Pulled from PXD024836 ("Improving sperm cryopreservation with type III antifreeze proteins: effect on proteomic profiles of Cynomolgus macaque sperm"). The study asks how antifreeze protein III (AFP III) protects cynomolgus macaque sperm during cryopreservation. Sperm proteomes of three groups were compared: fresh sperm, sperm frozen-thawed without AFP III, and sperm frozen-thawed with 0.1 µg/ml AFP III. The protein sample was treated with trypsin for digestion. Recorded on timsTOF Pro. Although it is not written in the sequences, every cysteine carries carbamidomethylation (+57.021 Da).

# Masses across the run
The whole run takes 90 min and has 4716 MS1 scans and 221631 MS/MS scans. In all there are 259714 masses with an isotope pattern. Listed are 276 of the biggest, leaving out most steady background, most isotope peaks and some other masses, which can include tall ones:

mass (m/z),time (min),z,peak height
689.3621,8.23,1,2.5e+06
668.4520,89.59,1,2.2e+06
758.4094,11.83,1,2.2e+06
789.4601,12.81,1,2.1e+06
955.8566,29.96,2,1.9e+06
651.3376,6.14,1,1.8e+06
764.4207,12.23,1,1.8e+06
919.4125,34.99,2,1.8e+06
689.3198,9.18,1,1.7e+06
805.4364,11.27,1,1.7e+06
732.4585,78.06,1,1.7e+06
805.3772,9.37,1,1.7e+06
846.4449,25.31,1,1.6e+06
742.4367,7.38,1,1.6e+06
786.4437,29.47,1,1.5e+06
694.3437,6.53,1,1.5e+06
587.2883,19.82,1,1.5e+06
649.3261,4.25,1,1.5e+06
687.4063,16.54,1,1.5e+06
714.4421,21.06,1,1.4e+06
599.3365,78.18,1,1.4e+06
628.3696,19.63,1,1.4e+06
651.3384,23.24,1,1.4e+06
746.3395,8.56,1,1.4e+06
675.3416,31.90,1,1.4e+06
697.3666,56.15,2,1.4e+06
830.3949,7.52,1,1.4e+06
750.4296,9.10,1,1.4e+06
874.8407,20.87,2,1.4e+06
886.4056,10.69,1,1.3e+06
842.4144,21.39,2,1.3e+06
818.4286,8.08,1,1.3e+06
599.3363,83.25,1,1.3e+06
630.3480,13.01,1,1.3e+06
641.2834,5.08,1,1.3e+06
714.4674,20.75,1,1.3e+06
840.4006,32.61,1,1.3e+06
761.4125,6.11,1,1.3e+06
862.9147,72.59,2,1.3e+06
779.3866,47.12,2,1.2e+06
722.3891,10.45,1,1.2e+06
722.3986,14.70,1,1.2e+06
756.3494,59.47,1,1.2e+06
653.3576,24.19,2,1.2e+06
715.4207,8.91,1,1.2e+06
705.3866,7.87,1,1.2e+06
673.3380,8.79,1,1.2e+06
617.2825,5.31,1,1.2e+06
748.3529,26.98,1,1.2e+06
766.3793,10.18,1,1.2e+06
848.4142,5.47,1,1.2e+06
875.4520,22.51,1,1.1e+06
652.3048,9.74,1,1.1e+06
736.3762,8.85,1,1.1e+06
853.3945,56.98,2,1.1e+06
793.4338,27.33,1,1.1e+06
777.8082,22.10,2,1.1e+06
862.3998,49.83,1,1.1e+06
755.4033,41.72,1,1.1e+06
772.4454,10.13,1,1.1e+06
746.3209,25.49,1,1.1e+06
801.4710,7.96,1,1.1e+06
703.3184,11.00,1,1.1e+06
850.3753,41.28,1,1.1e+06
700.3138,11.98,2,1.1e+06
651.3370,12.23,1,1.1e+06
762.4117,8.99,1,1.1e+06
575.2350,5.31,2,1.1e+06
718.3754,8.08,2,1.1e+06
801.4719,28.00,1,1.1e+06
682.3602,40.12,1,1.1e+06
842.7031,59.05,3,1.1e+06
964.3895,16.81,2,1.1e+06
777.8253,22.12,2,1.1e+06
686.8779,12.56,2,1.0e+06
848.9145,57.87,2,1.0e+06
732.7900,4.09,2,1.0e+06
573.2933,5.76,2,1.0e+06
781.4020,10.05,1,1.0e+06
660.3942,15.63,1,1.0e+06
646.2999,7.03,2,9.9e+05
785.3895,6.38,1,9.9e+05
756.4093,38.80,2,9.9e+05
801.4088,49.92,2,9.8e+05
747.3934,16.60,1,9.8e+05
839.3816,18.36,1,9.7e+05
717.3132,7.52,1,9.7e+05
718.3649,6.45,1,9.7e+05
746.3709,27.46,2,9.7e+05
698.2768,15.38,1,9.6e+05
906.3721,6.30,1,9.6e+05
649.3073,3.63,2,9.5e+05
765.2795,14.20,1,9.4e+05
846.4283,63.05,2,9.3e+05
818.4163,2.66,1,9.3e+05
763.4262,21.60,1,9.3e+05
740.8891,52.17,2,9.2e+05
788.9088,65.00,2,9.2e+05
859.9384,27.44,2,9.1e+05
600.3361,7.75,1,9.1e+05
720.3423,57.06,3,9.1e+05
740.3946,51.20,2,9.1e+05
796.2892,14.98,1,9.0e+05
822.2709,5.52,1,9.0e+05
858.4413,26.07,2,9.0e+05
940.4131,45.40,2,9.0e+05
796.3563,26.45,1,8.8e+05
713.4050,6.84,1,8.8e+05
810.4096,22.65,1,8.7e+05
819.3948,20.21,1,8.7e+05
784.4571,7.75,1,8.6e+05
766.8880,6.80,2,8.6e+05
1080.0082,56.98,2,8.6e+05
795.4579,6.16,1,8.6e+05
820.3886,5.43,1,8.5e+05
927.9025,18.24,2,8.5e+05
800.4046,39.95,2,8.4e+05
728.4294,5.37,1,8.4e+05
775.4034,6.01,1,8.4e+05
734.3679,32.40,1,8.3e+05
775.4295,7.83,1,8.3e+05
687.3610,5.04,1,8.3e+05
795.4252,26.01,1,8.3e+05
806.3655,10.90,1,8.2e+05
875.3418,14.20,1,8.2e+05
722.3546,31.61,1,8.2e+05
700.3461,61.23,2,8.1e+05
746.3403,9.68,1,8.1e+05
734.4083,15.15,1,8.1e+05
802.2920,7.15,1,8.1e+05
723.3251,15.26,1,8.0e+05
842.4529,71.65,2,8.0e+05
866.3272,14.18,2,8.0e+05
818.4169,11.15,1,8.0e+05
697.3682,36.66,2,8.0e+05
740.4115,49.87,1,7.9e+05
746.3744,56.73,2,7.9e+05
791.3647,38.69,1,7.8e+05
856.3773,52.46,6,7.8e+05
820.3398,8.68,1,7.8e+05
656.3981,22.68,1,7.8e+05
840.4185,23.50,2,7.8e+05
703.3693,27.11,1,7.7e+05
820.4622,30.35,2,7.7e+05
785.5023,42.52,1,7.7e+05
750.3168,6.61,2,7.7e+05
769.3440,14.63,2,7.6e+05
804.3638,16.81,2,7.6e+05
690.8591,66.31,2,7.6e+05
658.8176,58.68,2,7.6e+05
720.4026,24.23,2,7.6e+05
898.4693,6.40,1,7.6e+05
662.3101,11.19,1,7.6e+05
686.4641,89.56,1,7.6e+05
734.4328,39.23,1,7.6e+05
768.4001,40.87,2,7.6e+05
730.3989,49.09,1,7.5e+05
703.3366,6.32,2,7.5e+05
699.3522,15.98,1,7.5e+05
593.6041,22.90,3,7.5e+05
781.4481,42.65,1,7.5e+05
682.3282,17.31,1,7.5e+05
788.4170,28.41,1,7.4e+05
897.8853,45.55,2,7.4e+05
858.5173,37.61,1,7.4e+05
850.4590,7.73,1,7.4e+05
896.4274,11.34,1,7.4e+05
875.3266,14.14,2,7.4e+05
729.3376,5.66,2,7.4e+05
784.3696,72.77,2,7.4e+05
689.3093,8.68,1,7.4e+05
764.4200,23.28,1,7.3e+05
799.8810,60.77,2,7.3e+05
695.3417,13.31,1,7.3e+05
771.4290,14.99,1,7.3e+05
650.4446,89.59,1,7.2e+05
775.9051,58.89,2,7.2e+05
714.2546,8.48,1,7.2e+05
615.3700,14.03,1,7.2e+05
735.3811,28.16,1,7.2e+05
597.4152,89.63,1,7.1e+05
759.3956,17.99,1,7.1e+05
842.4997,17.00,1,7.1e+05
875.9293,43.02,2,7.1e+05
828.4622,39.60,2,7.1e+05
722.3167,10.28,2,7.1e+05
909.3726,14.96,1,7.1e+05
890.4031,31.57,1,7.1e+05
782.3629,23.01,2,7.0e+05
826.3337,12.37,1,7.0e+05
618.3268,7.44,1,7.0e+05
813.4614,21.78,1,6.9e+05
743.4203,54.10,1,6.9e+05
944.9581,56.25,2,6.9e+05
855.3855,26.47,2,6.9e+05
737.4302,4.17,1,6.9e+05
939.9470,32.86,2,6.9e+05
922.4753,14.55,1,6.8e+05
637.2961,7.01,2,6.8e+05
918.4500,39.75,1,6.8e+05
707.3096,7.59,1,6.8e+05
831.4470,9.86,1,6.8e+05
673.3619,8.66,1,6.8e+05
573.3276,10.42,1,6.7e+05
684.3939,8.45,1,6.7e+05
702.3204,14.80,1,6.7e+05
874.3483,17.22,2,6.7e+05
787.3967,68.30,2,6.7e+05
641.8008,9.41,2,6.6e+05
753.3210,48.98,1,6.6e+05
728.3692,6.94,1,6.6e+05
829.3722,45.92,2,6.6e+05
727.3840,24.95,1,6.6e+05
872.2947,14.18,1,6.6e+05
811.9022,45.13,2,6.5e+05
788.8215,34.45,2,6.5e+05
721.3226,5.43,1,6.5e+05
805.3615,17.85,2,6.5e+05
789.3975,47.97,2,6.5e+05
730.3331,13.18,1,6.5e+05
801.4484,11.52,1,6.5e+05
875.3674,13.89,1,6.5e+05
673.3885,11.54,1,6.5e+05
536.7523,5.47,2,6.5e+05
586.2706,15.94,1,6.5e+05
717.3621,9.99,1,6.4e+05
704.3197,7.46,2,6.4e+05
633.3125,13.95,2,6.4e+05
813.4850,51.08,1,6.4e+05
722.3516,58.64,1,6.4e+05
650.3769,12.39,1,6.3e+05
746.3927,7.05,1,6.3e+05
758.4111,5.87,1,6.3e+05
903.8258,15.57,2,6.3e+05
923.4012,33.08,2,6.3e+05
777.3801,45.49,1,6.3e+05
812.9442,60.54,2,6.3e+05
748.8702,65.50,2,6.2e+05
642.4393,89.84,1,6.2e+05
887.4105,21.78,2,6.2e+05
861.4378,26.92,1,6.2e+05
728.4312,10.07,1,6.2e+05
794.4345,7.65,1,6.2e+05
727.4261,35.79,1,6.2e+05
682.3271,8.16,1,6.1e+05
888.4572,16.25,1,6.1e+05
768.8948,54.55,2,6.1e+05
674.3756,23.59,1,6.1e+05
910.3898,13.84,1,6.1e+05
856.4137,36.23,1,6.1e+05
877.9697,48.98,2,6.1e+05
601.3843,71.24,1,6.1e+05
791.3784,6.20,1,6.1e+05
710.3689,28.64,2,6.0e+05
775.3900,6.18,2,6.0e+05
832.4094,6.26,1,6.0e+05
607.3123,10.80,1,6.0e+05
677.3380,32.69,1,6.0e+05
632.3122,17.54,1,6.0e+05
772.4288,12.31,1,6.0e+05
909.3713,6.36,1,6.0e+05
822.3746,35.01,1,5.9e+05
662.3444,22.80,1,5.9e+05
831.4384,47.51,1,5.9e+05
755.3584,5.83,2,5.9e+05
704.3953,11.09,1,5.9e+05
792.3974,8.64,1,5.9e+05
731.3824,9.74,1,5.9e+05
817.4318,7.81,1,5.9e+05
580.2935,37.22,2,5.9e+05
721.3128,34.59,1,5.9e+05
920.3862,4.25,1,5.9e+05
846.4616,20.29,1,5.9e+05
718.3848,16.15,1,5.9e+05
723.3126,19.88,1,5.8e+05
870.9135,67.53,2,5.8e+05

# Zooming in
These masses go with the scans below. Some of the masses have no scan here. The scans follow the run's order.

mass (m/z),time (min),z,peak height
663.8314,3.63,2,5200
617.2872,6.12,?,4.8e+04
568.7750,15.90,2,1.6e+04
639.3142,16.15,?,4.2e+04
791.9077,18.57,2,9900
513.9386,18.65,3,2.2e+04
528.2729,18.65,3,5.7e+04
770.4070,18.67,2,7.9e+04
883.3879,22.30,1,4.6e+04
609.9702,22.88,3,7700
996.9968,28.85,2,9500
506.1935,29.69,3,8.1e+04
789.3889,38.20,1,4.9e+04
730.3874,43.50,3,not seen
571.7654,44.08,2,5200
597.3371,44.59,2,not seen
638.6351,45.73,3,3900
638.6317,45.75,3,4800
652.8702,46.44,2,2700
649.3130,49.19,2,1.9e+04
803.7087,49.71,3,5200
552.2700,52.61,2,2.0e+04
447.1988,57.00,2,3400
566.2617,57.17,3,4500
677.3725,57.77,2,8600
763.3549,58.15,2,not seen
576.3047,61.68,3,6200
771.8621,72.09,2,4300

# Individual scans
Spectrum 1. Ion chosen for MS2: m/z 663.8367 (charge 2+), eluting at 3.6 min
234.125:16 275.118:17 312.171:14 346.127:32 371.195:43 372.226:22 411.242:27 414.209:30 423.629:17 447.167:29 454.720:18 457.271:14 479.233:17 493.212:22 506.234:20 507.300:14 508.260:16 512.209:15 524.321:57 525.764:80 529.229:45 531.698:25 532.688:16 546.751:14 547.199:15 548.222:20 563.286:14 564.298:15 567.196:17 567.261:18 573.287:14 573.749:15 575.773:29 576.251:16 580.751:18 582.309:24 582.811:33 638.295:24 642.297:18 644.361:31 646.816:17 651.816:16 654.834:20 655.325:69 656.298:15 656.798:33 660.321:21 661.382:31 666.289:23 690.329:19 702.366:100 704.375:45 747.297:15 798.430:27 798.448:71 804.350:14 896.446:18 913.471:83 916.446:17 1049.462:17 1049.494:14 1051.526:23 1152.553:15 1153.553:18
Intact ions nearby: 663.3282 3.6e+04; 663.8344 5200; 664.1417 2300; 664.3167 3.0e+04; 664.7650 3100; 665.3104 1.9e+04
Peptide call: YLHDHHLVHR
Estimated probability: 99%
Peak identities:
  312.171 y(2)
  411.242 y(3)
  414.209 b(3)
  507.300 y(4)-NH3
  508.260 b(8)(2+)
  524.321 y(4)
  525.764 y(8)(2+)
  529.229 b(4)
  582.309 y(9)(2+)
  582.811 y(9)(2+) 13C
  638.295 a(5)
  644.361 y(5)-NH3
  654.834 p-H2O(2+)
  655.325 p-NH3(2+)
  661.382 y(5)
  666.289 b(5)
  798.448 y(6)
  896.446 y(7)-NH3
  913.471 y(7)
  916.446 b(7)
  1152.553 b(9)
  1153.553 b(9) 13C

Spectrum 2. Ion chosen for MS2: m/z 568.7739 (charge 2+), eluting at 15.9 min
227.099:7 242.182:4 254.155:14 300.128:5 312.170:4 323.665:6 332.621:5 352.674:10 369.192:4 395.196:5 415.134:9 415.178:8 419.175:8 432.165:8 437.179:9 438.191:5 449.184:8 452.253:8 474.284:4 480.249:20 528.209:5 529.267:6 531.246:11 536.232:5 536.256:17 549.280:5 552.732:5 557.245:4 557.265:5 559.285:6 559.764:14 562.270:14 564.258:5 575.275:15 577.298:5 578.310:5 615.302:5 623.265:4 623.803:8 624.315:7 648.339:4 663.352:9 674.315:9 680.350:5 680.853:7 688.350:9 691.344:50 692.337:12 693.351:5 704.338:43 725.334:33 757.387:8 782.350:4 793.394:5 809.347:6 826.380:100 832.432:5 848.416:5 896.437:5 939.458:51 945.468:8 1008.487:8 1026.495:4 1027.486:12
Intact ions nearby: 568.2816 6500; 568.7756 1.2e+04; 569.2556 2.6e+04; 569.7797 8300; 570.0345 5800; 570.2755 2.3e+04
Peptide call: QS(-h2o)ITYLCNR
Estimated probability: 85%
Other contenders: other (15%)
Peak identities:
  395.196 b(4)-NH3
  432.165 y(3)-NH3
  437.179 internal-YLC
  449.184 y(3)
  557.265 b(5)-H2O
  559.764 p-H2O(2+)
  562.270 y(4)
  575.275 b(5)
  688.350 b(6)
  725.334 y(5)
  809.347 y(6)-NH3
  826.380 y(6)
  939.458 y(7)
  1008.487 y(8)

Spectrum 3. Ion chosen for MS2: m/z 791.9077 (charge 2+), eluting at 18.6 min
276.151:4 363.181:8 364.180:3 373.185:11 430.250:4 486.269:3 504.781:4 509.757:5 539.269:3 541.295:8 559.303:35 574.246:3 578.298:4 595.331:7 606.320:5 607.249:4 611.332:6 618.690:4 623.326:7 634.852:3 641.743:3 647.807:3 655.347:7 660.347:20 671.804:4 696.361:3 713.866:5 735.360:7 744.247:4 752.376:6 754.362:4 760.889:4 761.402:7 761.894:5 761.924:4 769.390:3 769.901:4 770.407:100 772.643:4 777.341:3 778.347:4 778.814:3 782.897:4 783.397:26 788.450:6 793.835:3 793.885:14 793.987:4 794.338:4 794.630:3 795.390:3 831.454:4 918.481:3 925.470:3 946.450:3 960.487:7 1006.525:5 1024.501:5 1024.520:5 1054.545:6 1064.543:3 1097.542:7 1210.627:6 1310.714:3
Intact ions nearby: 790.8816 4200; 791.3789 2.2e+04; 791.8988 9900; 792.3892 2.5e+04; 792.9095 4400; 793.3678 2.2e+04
Peptide call: LCVLHEK(carb)TPVSEK
Estimated probability: 90%
Peak identities:
  276.151 y(2)
  363.181 y(3)
  373.185 b(3)
  486.269 b(4)
  541.295 y(5)-H2O
  559.303 y(5)
  595.331 a(5)
  623.326 b(5)
  655.347 y(11)(2+)
  660.347 y(6)
  735.360 y(12)(2+)
  752.376 b(6)
  782.897 p-H2O(2+)
  783.397 p-NH3(2+)
  831.454 y(7)
  960.487 y(8)
  1024.520 b(8)
  1097.542 y(9)
  1210.627 y(10)

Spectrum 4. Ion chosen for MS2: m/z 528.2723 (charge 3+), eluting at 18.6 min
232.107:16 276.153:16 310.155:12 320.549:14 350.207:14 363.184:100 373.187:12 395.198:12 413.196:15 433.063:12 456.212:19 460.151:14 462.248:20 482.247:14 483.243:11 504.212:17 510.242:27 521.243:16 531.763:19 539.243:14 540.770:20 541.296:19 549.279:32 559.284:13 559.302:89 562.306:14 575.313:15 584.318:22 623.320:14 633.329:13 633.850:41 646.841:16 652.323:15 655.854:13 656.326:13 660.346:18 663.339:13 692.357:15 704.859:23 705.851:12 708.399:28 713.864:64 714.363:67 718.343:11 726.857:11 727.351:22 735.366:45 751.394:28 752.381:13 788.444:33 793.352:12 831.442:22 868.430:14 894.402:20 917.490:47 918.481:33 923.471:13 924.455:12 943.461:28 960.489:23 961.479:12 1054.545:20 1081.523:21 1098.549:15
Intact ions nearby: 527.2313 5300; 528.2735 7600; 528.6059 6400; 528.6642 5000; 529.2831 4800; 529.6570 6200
The same neutral mass as scan 3, in a different charge state and at about the same time. Recurring here: scan 3's b(5), y(2), y(3), y(5), y(6), y(7), y(8) and y(12)(2+).
Peptide call: LCVLHEK(carb)TPVSEK
Estimated probability: 80%
Other contenders: (carb)-LCVLHEKTPVSEK (5%); other (15%)
The site of the modification is ambiguous.
Peak identities for the leading candidate:
  276.153 y(2)
  363.184 y(3)
  373.187 b(3)
  413.196 internal-PVSE
  462.248 y(4)
  510.242 internal-CVLH
  540.770 y(9)-NH3(2+)
  541.296 y(5)-H2O
  549.279 y(9)(2+)
  559.302 y(5)
  623.320 b(5)
  646.841 y(11)-NH3(2+)
  660.346 y(6)
  726.857 y(12)-NH3(2+)
  735.366 y(12)(2+)
  831.442 y(7)
  923.471 b(7)
  943.461 y(8)-NH3
  960.489 y(8)

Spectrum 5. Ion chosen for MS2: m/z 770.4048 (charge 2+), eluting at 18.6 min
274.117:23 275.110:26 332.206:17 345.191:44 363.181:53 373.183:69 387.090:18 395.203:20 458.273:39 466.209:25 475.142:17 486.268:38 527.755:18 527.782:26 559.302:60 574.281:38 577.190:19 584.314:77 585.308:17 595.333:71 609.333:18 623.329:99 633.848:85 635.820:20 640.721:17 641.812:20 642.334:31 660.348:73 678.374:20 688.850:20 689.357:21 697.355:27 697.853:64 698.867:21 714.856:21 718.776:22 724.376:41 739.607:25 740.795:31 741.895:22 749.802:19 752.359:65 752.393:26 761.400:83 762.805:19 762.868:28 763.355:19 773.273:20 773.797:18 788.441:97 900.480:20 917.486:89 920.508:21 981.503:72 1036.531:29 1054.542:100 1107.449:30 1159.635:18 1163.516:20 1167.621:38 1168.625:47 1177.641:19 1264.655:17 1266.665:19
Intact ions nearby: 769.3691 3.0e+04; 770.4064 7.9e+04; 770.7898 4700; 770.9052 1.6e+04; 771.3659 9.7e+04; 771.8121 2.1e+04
Compared with scan 3, the neutral mass is about 43.01 Da lighter. The peaks in common include that scan's b(3), b(4), b(5), b(6), y(3), y(5) and y(6). Moved by the same mass: that scan's b(8) to 981.503, y(7) to 788.441, y(8) to 917.486, y(9) to 1054.542, y(10) to 1167.621.
Peptide call: LCVLHEKTPVSEK
Estimated probability: 99%
Peak identities:
  274.117 b(2)
  345.191 a(3)
  363.181 y(3)
  373.183 b(3)
  458.273 a(4)
  486.268 b(4)
  527.782 y(9)(2+)
  559.302 y(5)
  584.314 y(10)(2+)
  595.333 a(5)
  623.329 b(5)
  633.848 y(11)(2+)
  642.334 y(6)-H2O
  660.348 y(6)
  688.850 b(12)-NH3(2+)
  689.357 b(12)-NH3(2+) 13C
  697.355 b(12)(2+)
  724.376 a(6)
  752.359 b(6)
  761.400 p-H2O(2+)
  788.441 y(7)
  917.486 y(8)
  981.503 b(8)
  1036.531 y(9)-H2O
  1054.542 y(9)
  1159.635 b(10)-H2O
  1167.621 y(10)
  1168.625 y(10) 13C
  1177.641 b(10)
  1264.655 b(11)

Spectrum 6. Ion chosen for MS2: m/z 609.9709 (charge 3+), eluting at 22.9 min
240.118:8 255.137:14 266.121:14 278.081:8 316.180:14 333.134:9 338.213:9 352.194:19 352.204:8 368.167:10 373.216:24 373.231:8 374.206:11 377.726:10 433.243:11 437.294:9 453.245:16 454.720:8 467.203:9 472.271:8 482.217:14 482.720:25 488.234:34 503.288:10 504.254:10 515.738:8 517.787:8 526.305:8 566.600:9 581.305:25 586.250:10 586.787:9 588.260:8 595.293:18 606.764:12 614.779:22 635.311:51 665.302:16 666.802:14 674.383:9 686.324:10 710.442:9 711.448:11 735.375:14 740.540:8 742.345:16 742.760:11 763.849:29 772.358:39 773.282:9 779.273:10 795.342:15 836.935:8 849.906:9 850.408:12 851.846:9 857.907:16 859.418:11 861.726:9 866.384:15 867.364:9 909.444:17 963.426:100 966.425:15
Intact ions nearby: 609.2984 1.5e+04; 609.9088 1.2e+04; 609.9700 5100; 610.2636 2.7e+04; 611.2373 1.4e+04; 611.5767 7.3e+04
Peptide call: IK(carb)TLTHQPACFDTPR
Estimated probability: 90%
Peak identities:
  352.194 internal-LTH
  373.216 y(3)
  433.243 b(7)(2+)
  453.245 internal-TLTH
  482.217 y(8)(2+)
  488.234 y(4)
  614.779 y(10)(2+)
  635.311 y(5)
  665.302 y(11)(2+)
  763.849 y(13)-NH3(2+)
  772.358 y(13)(2+)
  795.342 y(6)
  857.907 y(14)(2+)
  866.384 y(7)
  963.426 y(8)

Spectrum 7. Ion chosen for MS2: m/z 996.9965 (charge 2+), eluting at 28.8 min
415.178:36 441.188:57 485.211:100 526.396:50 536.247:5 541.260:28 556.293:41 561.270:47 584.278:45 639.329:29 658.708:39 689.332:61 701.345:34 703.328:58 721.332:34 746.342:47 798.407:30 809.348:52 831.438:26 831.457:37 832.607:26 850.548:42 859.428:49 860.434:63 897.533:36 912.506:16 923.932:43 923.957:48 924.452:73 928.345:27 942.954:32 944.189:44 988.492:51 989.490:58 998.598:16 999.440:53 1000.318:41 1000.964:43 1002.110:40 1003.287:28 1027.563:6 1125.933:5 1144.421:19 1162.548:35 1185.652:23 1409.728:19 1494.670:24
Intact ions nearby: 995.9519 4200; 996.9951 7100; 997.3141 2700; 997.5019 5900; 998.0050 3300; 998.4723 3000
Peptide call: HFEAVHSGTPVTNNLLEK
Estimated probability: 99%
Peak identities:
  485.211 b(4)
  556.293 y(10)-NH3(2+)
  584.278 b(5)
  689.332 b(13)(2+)
  703.328 b(6)-H2O
  721.332 b(6)
  746.342 b(14)(2+)
  831.457 y(7)
  859.428 b(16)(2+)
  912.506 y(8)-H2O
  923.957 b(17)(2+)
  924.452 b(17)(2+) 13C
  988.492 p-NH3(2+)
  1027.563 y(9)
  1162.548 b(11)
  1185.652 y(11)
  1409.728 y(13)

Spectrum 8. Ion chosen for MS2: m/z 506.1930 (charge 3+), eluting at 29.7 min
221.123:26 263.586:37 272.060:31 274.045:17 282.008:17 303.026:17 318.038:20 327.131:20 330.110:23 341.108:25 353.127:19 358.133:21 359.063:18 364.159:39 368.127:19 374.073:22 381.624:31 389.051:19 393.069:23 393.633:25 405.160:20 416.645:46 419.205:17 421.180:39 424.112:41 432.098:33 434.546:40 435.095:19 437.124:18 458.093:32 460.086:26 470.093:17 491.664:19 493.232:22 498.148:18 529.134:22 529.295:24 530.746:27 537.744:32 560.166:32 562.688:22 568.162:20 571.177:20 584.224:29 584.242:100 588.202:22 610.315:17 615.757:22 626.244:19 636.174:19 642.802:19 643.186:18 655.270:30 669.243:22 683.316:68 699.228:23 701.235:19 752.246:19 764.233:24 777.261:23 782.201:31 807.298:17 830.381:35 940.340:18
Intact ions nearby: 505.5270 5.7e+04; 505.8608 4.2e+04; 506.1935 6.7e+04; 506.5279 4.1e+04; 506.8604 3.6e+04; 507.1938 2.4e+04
Peptide call: unassigned

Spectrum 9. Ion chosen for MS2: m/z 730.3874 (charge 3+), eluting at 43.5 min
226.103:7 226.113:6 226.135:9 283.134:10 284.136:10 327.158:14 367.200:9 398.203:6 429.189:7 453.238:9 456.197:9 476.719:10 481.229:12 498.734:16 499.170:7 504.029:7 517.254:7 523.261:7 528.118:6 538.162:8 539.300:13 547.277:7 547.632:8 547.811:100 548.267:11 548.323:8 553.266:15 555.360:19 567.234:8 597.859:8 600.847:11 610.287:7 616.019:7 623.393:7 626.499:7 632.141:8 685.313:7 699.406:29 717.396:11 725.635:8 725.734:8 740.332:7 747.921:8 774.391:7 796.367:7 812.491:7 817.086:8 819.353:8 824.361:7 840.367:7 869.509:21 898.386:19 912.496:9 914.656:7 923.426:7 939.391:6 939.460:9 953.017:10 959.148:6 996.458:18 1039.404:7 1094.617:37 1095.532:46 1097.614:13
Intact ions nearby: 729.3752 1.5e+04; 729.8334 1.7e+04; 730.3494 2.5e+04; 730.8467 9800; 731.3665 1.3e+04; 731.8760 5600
Peptide call: SHGLASGETVGVPQGLGSPGLIR
Estimated probability: 90%
Peak identities:
  283.134 internal-PQG
  453.238 internal-PQGLG
  498.734 b(11)(2+)
  539.300 y(11)-NH3(2+)
  547.811 y(11)(2+)
  548.267 b(12)(2+)
  553.266 b(6)
  555.360 y(5)
  610.287 b(7)
  699.406 y(7)
  717.396 y(15)-NH3(2+)
  774.391 b(17)(2+)
  812.491 y(8)
  840.367 b(9)
  869.509 y(9)
  996.458 b(11)
  1094.617 y(11)
  1095.532 b(12)

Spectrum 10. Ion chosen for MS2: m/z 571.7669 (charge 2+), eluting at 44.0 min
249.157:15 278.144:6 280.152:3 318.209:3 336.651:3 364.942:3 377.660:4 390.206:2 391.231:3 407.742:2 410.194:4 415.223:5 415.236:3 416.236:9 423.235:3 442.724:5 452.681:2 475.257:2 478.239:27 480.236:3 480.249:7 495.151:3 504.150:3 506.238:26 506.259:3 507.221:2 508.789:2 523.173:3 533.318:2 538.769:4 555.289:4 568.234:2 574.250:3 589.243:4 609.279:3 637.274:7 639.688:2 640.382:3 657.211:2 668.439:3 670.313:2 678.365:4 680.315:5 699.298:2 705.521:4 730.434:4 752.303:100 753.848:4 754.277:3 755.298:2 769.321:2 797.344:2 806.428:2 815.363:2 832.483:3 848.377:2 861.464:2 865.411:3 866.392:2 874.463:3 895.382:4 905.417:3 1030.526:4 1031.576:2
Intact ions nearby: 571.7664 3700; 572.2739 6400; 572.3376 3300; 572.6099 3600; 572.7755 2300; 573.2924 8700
Peptide call: no confident match

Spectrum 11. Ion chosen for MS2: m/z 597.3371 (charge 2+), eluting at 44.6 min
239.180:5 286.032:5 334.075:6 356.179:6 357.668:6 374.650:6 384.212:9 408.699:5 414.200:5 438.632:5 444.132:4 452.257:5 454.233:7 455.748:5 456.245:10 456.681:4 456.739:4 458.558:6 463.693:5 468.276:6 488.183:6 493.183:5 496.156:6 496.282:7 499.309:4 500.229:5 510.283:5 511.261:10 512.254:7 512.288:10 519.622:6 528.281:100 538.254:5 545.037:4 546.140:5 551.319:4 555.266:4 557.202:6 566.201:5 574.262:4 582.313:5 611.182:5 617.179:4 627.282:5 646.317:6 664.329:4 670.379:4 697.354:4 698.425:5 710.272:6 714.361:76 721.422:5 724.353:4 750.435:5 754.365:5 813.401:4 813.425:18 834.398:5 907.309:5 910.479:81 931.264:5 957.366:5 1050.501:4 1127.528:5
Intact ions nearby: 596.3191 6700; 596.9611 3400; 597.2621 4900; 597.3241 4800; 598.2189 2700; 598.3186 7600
Peptide call: VALPVWPAQGR
Estimated probability: 99%
Peak identities:
  414.200 y(4)-NH3
  455.748 y(8)(2+)
  511.261 y(5)-NH3
  512.288 y(9)(2+)
  528.281 y(5)
  714.361 y(6)
  813.425 y(7)
  910.479 y(8)

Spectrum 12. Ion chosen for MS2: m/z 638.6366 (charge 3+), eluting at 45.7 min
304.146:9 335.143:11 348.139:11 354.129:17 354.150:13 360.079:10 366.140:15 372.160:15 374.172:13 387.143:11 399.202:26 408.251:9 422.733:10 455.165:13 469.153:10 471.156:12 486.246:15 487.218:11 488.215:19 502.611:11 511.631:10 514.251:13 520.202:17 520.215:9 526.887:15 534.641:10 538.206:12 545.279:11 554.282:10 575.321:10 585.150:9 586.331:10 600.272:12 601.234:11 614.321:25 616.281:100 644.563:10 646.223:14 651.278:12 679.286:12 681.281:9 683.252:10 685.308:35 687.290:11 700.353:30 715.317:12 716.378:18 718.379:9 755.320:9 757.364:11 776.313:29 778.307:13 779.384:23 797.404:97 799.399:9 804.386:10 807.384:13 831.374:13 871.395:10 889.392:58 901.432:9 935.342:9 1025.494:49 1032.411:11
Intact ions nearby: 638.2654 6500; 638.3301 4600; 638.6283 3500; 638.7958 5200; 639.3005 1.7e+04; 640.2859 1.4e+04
Peptide call: HFSMLCLPMPSEHSLK
Estimated probability: 90%
Peak identities:
  354.150 b(3)-H2O
  366.140 internal-FSM
  372.160 b(3)
  399.202 y(7)(2+)
  616.281 b(5)
  700.353 y(6)
  776.313 b(6)
  797.404 y(7)
  889.392 b(7)
  1025.494 y(9)

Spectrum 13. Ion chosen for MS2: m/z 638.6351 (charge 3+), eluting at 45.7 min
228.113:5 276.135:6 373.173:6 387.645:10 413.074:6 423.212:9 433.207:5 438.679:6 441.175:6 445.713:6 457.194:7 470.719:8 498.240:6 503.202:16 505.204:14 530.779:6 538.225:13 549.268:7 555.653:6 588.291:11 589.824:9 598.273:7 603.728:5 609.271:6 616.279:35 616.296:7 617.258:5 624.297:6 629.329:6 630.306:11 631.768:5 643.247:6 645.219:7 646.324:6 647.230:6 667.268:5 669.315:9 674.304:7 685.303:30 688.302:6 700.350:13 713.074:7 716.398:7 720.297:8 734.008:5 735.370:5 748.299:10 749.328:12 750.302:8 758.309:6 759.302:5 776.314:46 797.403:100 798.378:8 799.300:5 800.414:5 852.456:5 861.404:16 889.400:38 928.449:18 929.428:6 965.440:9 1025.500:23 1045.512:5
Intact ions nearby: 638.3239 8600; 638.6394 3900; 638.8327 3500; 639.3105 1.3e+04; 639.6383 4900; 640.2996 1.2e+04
Same precursor as scan 12 and at about the same time. Shared peaks include scan 12's b(5), b(6), b(7), y(6), y(7) and y(9).
Peptide call: HFSMLCLPMPSEHSLK
Estimated probability: 90%
Peak identities:
  503.202 b(4)
  588.291 a(5)
  598.273 b(5)-H2O
  616.296 b(5)
  700.350 y(6)
  758.309 b(6)-H2O
  776.314 b(6)
  797.403 y(7)
  861.404 a(7)
  889.400 b(7)
  928.449 y(8)
  1025.500 y(9)

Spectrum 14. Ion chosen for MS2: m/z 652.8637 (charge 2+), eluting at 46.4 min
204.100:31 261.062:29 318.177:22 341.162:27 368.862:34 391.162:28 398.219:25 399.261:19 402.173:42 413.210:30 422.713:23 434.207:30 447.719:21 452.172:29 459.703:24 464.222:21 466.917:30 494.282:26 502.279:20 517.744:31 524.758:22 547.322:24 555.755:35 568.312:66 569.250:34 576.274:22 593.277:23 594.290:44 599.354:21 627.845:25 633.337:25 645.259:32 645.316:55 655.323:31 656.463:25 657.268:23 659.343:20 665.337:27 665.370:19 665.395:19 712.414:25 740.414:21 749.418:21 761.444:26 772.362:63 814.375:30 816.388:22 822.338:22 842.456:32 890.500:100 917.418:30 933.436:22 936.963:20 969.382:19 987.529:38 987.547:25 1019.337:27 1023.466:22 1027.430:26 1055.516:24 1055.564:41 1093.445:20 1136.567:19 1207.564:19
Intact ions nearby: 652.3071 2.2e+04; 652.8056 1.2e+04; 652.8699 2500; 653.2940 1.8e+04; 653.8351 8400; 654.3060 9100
Peptide call: GLFPEITRPFK
Estimated probability: 60%
Other contenders: other (40%)
Peak identities:
  318.177 b(3)
  494.282 y(8)(2+)
  890.500 y(7)
  987.547 y(8)

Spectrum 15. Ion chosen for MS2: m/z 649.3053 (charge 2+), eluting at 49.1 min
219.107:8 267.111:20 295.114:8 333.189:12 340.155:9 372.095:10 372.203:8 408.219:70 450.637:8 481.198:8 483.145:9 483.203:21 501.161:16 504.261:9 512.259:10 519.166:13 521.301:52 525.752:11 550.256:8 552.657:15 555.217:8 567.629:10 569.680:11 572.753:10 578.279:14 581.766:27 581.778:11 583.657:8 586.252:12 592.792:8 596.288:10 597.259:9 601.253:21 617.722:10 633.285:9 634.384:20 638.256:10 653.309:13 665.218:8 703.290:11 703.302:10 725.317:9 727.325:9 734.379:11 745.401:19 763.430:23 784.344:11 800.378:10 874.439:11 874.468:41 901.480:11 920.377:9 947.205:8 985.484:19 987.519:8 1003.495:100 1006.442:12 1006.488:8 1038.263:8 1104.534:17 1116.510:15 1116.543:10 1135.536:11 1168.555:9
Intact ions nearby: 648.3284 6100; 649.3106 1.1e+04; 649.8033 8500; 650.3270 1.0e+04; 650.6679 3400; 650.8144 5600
Peptide call: YMEE(-h2o)EILGFGK
Estimated probability: 80%
Other contenders: YME(-h2o)EEILGFGK (5%); other (15%)
The site of the modification is ambiguous.
Peak identities for the leading candidate:
  267.111 a(2)
  333.189 y(3)-H2O
  408.219 y(4)
  483.203 internal-EE(-h2o)EI
  501.161 internal-MEE(-h2o)E
  521.301 y(5)
  634.384 y(6)
  763.430 y(7)
  985.484 y(9)-H2O
  1003.495 y(9)

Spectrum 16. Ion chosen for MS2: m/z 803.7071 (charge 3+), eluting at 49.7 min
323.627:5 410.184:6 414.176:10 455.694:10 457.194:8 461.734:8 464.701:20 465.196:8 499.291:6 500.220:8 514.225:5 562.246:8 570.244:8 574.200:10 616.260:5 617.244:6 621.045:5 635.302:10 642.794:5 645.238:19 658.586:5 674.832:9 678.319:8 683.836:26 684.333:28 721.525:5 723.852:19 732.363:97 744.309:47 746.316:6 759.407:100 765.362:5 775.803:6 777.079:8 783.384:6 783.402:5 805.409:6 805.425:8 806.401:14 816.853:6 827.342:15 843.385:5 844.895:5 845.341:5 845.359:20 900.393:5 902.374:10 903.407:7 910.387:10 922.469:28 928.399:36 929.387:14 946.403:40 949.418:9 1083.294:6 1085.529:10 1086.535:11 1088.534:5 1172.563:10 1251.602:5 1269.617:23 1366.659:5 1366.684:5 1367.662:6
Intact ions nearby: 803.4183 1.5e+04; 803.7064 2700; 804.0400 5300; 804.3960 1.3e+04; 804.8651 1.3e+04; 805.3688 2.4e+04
Peptide call: PGMQCAVTTPPPSYYPYPNLR
Estimated probability: 99%
Peak identities:
  414.176 b(4)
  461.734 y(7)(2+)
  499.291 y(4)
  574.200 b(5)
  617.244 a(6)
  645.238 b(6)
  674.832 y(11)-H2O(2+)
  683.836 y(11)(2+)
  684.333 y(11)(2+) 13C
  723.852 y(12)-NH3(2+)
  732.363 y(12)(2+)
  744.309 b(7)
  759.407 y(6)
  827.342 b(8)-H2O
  845.359 b(8)
  922.469 y(7)
  928.399 b(9)-H2O
  929.387 b(9)-NH3
  946.403 b(9)
  1085.529 y(8)
  1086.535 y(8) 13C
  1172.563 y(9)
  1251.602 y(10)-H2O
  1269.617 y(10)
  1366.659 y(11)
  1367.662 y(11) 13C

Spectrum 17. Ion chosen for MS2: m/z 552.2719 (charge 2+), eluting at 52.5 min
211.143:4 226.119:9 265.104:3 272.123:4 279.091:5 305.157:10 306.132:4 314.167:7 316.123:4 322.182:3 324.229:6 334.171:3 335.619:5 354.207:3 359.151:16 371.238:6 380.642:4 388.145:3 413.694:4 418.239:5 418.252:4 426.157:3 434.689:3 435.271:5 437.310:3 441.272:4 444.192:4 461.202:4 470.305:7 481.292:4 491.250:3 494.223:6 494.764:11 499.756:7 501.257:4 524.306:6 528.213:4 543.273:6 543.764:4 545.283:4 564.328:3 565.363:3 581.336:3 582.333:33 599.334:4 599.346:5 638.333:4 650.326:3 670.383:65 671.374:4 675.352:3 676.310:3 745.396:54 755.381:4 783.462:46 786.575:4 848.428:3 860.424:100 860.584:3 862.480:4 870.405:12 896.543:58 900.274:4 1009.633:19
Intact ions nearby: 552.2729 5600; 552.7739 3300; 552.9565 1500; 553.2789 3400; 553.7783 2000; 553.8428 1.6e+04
Peptide call: DKDYFLFR
Estimated probability: 99%
Peak identities:
  226.119 b(2)-H2O
  305.157 y(2)-NH3
  322.182 y(2)
  359.151 b(3)
  418.239 y(3)-NH3
  435.271 y(3)
  494.764 y(7)(2+)
  543.273 p-H2O(2+)
  543.764 p-NH3(2+)
  564.328 y(4)-H2O
  582.333 y(4)
  745.396 y(5)
  860.424 y(6)

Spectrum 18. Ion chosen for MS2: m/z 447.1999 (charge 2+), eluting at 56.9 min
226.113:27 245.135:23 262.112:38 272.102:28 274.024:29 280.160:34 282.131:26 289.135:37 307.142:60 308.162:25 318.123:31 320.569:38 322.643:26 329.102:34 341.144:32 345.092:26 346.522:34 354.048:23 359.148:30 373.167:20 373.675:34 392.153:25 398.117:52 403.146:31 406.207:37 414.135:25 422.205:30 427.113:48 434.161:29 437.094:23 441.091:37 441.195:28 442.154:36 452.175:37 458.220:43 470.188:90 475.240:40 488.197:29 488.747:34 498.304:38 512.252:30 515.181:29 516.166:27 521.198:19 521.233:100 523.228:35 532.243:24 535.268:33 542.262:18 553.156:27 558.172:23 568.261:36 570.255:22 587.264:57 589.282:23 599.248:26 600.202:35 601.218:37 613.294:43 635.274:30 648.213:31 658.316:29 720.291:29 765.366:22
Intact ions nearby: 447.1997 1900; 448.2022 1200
Peptide call: EDKDVCK
Estimated probability: 70%
Other contenders: other (30%)
Peak identities:
  307.142 y(2)
  373.167 b(3)
  373.675 y(6)-H2O(2+)
  406.207 y(3)
  470.188 b(4)-H2O
  488.197 b(4)
  521.233 y(4)
  587.264 b(5)

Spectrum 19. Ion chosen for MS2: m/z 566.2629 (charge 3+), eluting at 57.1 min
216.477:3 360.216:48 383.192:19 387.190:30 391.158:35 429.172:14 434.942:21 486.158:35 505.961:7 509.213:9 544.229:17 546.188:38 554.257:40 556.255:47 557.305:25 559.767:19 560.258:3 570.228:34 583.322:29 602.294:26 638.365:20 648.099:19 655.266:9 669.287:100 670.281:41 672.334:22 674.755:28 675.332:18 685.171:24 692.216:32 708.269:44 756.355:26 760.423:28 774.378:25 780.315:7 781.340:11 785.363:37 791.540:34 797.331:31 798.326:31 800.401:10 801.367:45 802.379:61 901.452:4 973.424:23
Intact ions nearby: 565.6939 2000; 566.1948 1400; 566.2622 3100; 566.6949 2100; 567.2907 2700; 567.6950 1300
Peptide call: KPSIMDEVQDFMEK
Estimated probability: 90%
Peak identities:
  554.257 y(4)
  557.305 b(5)
  560.258 p-H2O(3+)
  669.287 y(5)
  672.334 b(6)
  780.315 y(6)-NH3
  797.331 y(6)
  801.367 b(7)

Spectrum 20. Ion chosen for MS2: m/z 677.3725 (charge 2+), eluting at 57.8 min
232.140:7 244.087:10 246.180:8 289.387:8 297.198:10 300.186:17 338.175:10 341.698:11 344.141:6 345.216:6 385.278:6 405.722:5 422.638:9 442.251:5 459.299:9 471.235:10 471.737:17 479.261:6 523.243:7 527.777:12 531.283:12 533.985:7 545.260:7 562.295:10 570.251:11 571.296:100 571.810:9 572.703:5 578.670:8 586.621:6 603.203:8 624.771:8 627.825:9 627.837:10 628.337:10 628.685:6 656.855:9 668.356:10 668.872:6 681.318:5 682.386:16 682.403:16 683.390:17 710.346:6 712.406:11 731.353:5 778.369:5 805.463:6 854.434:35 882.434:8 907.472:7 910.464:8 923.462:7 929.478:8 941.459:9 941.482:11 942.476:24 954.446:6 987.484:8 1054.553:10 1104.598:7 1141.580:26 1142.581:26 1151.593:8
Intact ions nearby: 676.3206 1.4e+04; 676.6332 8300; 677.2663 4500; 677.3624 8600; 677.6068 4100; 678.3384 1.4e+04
Peptide call: VISLSGDHSIIGR
Estimated probability: 99%
Peak identities:
  232.140 y(2)
  300.186 b(3)
  341.698 y(6)(2+)
  345.216 y(3)
  471.235 y(9)(2+)
  527.777 y(10)(2+)
  562.295 y(11)-H2O(2+)
  571.296 y(11)(2+)
  627.837 y(12)(2+)
  628.337 y(12)(2+) 13C
  668.356 p-H2O(2+)
  668.872 p-NH3(2+)
  682.403 y(6)
  854.434 y(8)
  923.462 y(9)-H2O
  941.482 y(9)
  1054.553 y(10)
  1104.598 b(11)-H2O
  1141.580 y(11)
  1142.581 y(11) 13C

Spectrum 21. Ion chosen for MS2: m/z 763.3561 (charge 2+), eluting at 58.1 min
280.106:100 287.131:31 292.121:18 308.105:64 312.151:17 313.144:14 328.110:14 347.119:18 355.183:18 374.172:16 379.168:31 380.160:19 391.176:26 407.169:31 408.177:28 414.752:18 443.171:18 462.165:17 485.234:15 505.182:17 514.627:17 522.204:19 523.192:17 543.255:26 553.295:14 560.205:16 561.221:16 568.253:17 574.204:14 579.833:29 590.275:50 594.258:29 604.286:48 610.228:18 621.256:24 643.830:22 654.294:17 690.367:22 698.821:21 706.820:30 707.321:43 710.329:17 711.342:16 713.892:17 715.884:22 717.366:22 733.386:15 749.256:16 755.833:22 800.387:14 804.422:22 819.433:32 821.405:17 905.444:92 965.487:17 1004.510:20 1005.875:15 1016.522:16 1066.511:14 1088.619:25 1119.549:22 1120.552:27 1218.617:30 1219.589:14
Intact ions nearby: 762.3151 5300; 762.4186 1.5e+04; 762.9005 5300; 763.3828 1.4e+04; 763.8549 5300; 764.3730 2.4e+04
Peptide call: CFVDVSTLNVEDK
Estimated probability: 99%
Peak identities:
  280.106 a(2)
  308.105 b(2)
  391.176 y(3)
  407.169 b(3)
  604.286 y(5)
  621.256 b(5)
  717.366 y(6)
  905.444 y(8)
  1004.510 y(9)
  1119.549 y(10)
  1120.552 y(10) 13C
  1218.617 y(11)

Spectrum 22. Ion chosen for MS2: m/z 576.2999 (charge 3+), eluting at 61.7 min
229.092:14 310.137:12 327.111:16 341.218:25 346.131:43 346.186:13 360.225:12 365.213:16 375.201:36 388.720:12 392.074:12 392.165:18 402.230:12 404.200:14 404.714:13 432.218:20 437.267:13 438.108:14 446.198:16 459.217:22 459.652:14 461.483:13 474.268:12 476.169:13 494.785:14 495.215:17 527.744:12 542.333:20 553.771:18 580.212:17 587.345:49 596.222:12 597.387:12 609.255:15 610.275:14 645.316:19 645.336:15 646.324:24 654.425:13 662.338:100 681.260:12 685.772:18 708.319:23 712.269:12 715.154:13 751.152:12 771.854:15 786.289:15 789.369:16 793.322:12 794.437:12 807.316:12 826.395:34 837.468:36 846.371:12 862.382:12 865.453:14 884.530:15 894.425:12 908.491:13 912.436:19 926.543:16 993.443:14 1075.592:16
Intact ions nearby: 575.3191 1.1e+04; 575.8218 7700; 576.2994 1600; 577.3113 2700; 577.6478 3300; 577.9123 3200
Peptide call: VFINLLDSYSSGNIGK
Estimated probability: 90%
Peak identities:
  346.131 internal-SSGN
  360.225 b(3)
  375.201 internal-FIN
  404.200 y(8)-H2O(2+)
  474.268 b(4)
  587.345 b(5)
  645.316 y(7)-NH3
  662.338 y(7)
  894.425 y(9)-H2O
  912.436 y(9)

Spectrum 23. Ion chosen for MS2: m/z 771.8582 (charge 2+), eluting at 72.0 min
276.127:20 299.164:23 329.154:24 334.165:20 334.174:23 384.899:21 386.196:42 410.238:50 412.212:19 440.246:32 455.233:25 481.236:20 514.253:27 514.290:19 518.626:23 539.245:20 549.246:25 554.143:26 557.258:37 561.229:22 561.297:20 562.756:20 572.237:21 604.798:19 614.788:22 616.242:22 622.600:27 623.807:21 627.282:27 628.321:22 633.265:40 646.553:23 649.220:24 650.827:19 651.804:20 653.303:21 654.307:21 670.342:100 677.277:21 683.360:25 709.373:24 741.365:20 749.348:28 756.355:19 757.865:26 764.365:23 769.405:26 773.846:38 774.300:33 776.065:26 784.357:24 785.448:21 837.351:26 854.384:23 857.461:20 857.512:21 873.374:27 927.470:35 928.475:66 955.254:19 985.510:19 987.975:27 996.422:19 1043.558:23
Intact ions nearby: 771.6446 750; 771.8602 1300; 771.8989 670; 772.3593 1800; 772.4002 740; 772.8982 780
Peptide call: LSNAQGVVSAFSTMM
Estimated probability: 80%
Other contenders: other (20%)
Peak identities:
  386.196 b(4)
  514.253 b(5)
  616.242 y(5)
  653.303 b(7)-NH3
  670.342 b(7)
  769.405 b(8)
  774.300 y(7)
  873.374 y(8)
  927.470 b(10)

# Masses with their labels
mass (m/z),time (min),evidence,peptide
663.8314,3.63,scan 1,YLHDHHLVHR
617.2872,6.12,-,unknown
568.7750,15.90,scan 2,QS(-h2o)ITYLCNR
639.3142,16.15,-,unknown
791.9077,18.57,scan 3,LCVLHEK(carb)TPVSEK
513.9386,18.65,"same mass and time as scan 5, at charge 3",LCVLHEKTPVSEK
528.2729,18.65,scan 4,LCVLHEK(carb)TPVSEK (site uncertain)
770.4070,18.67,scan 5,LCVLHEKTPVSEK
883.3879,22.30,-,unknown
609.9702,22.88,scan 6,IK(carb)TLTHQPACFDTPR
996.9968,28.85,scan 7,HFEAVHSGTPVTNNLLEK
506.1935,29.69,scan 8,unknown
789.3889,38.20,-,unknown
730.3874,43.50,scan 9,SHGLASGETVGVPQGLGSPGLIR
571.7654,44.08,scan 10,unknown
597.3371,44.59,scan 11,VALPVWPAQGR
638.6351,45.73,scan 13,HFSMLCLPMPSEHSLK
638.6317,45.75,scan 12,HFSMLCLPMPSEHSLK
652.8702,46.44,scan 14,GLFPEITRPFK (uncertain)
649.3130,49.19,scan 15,YMEE(-h2o)EILGFGK (site uncertain)
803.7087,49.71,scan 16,PGMQCAVTTPPPSYYPYPNLR
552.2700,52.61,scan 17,DKDYFLFR
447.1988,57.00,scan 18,EDKDVCK (uncertain)
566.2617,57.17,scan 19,KPSIMDEVQDFMEK
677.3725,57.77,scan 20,VISLSGDHSIIGR
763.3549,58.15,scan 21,CFVDVSTLNVEDK
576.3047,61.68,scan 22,VFINLLDSYSSGNIGK
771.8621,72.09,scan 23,LSNAQGVVSAFSTMM (uncertain)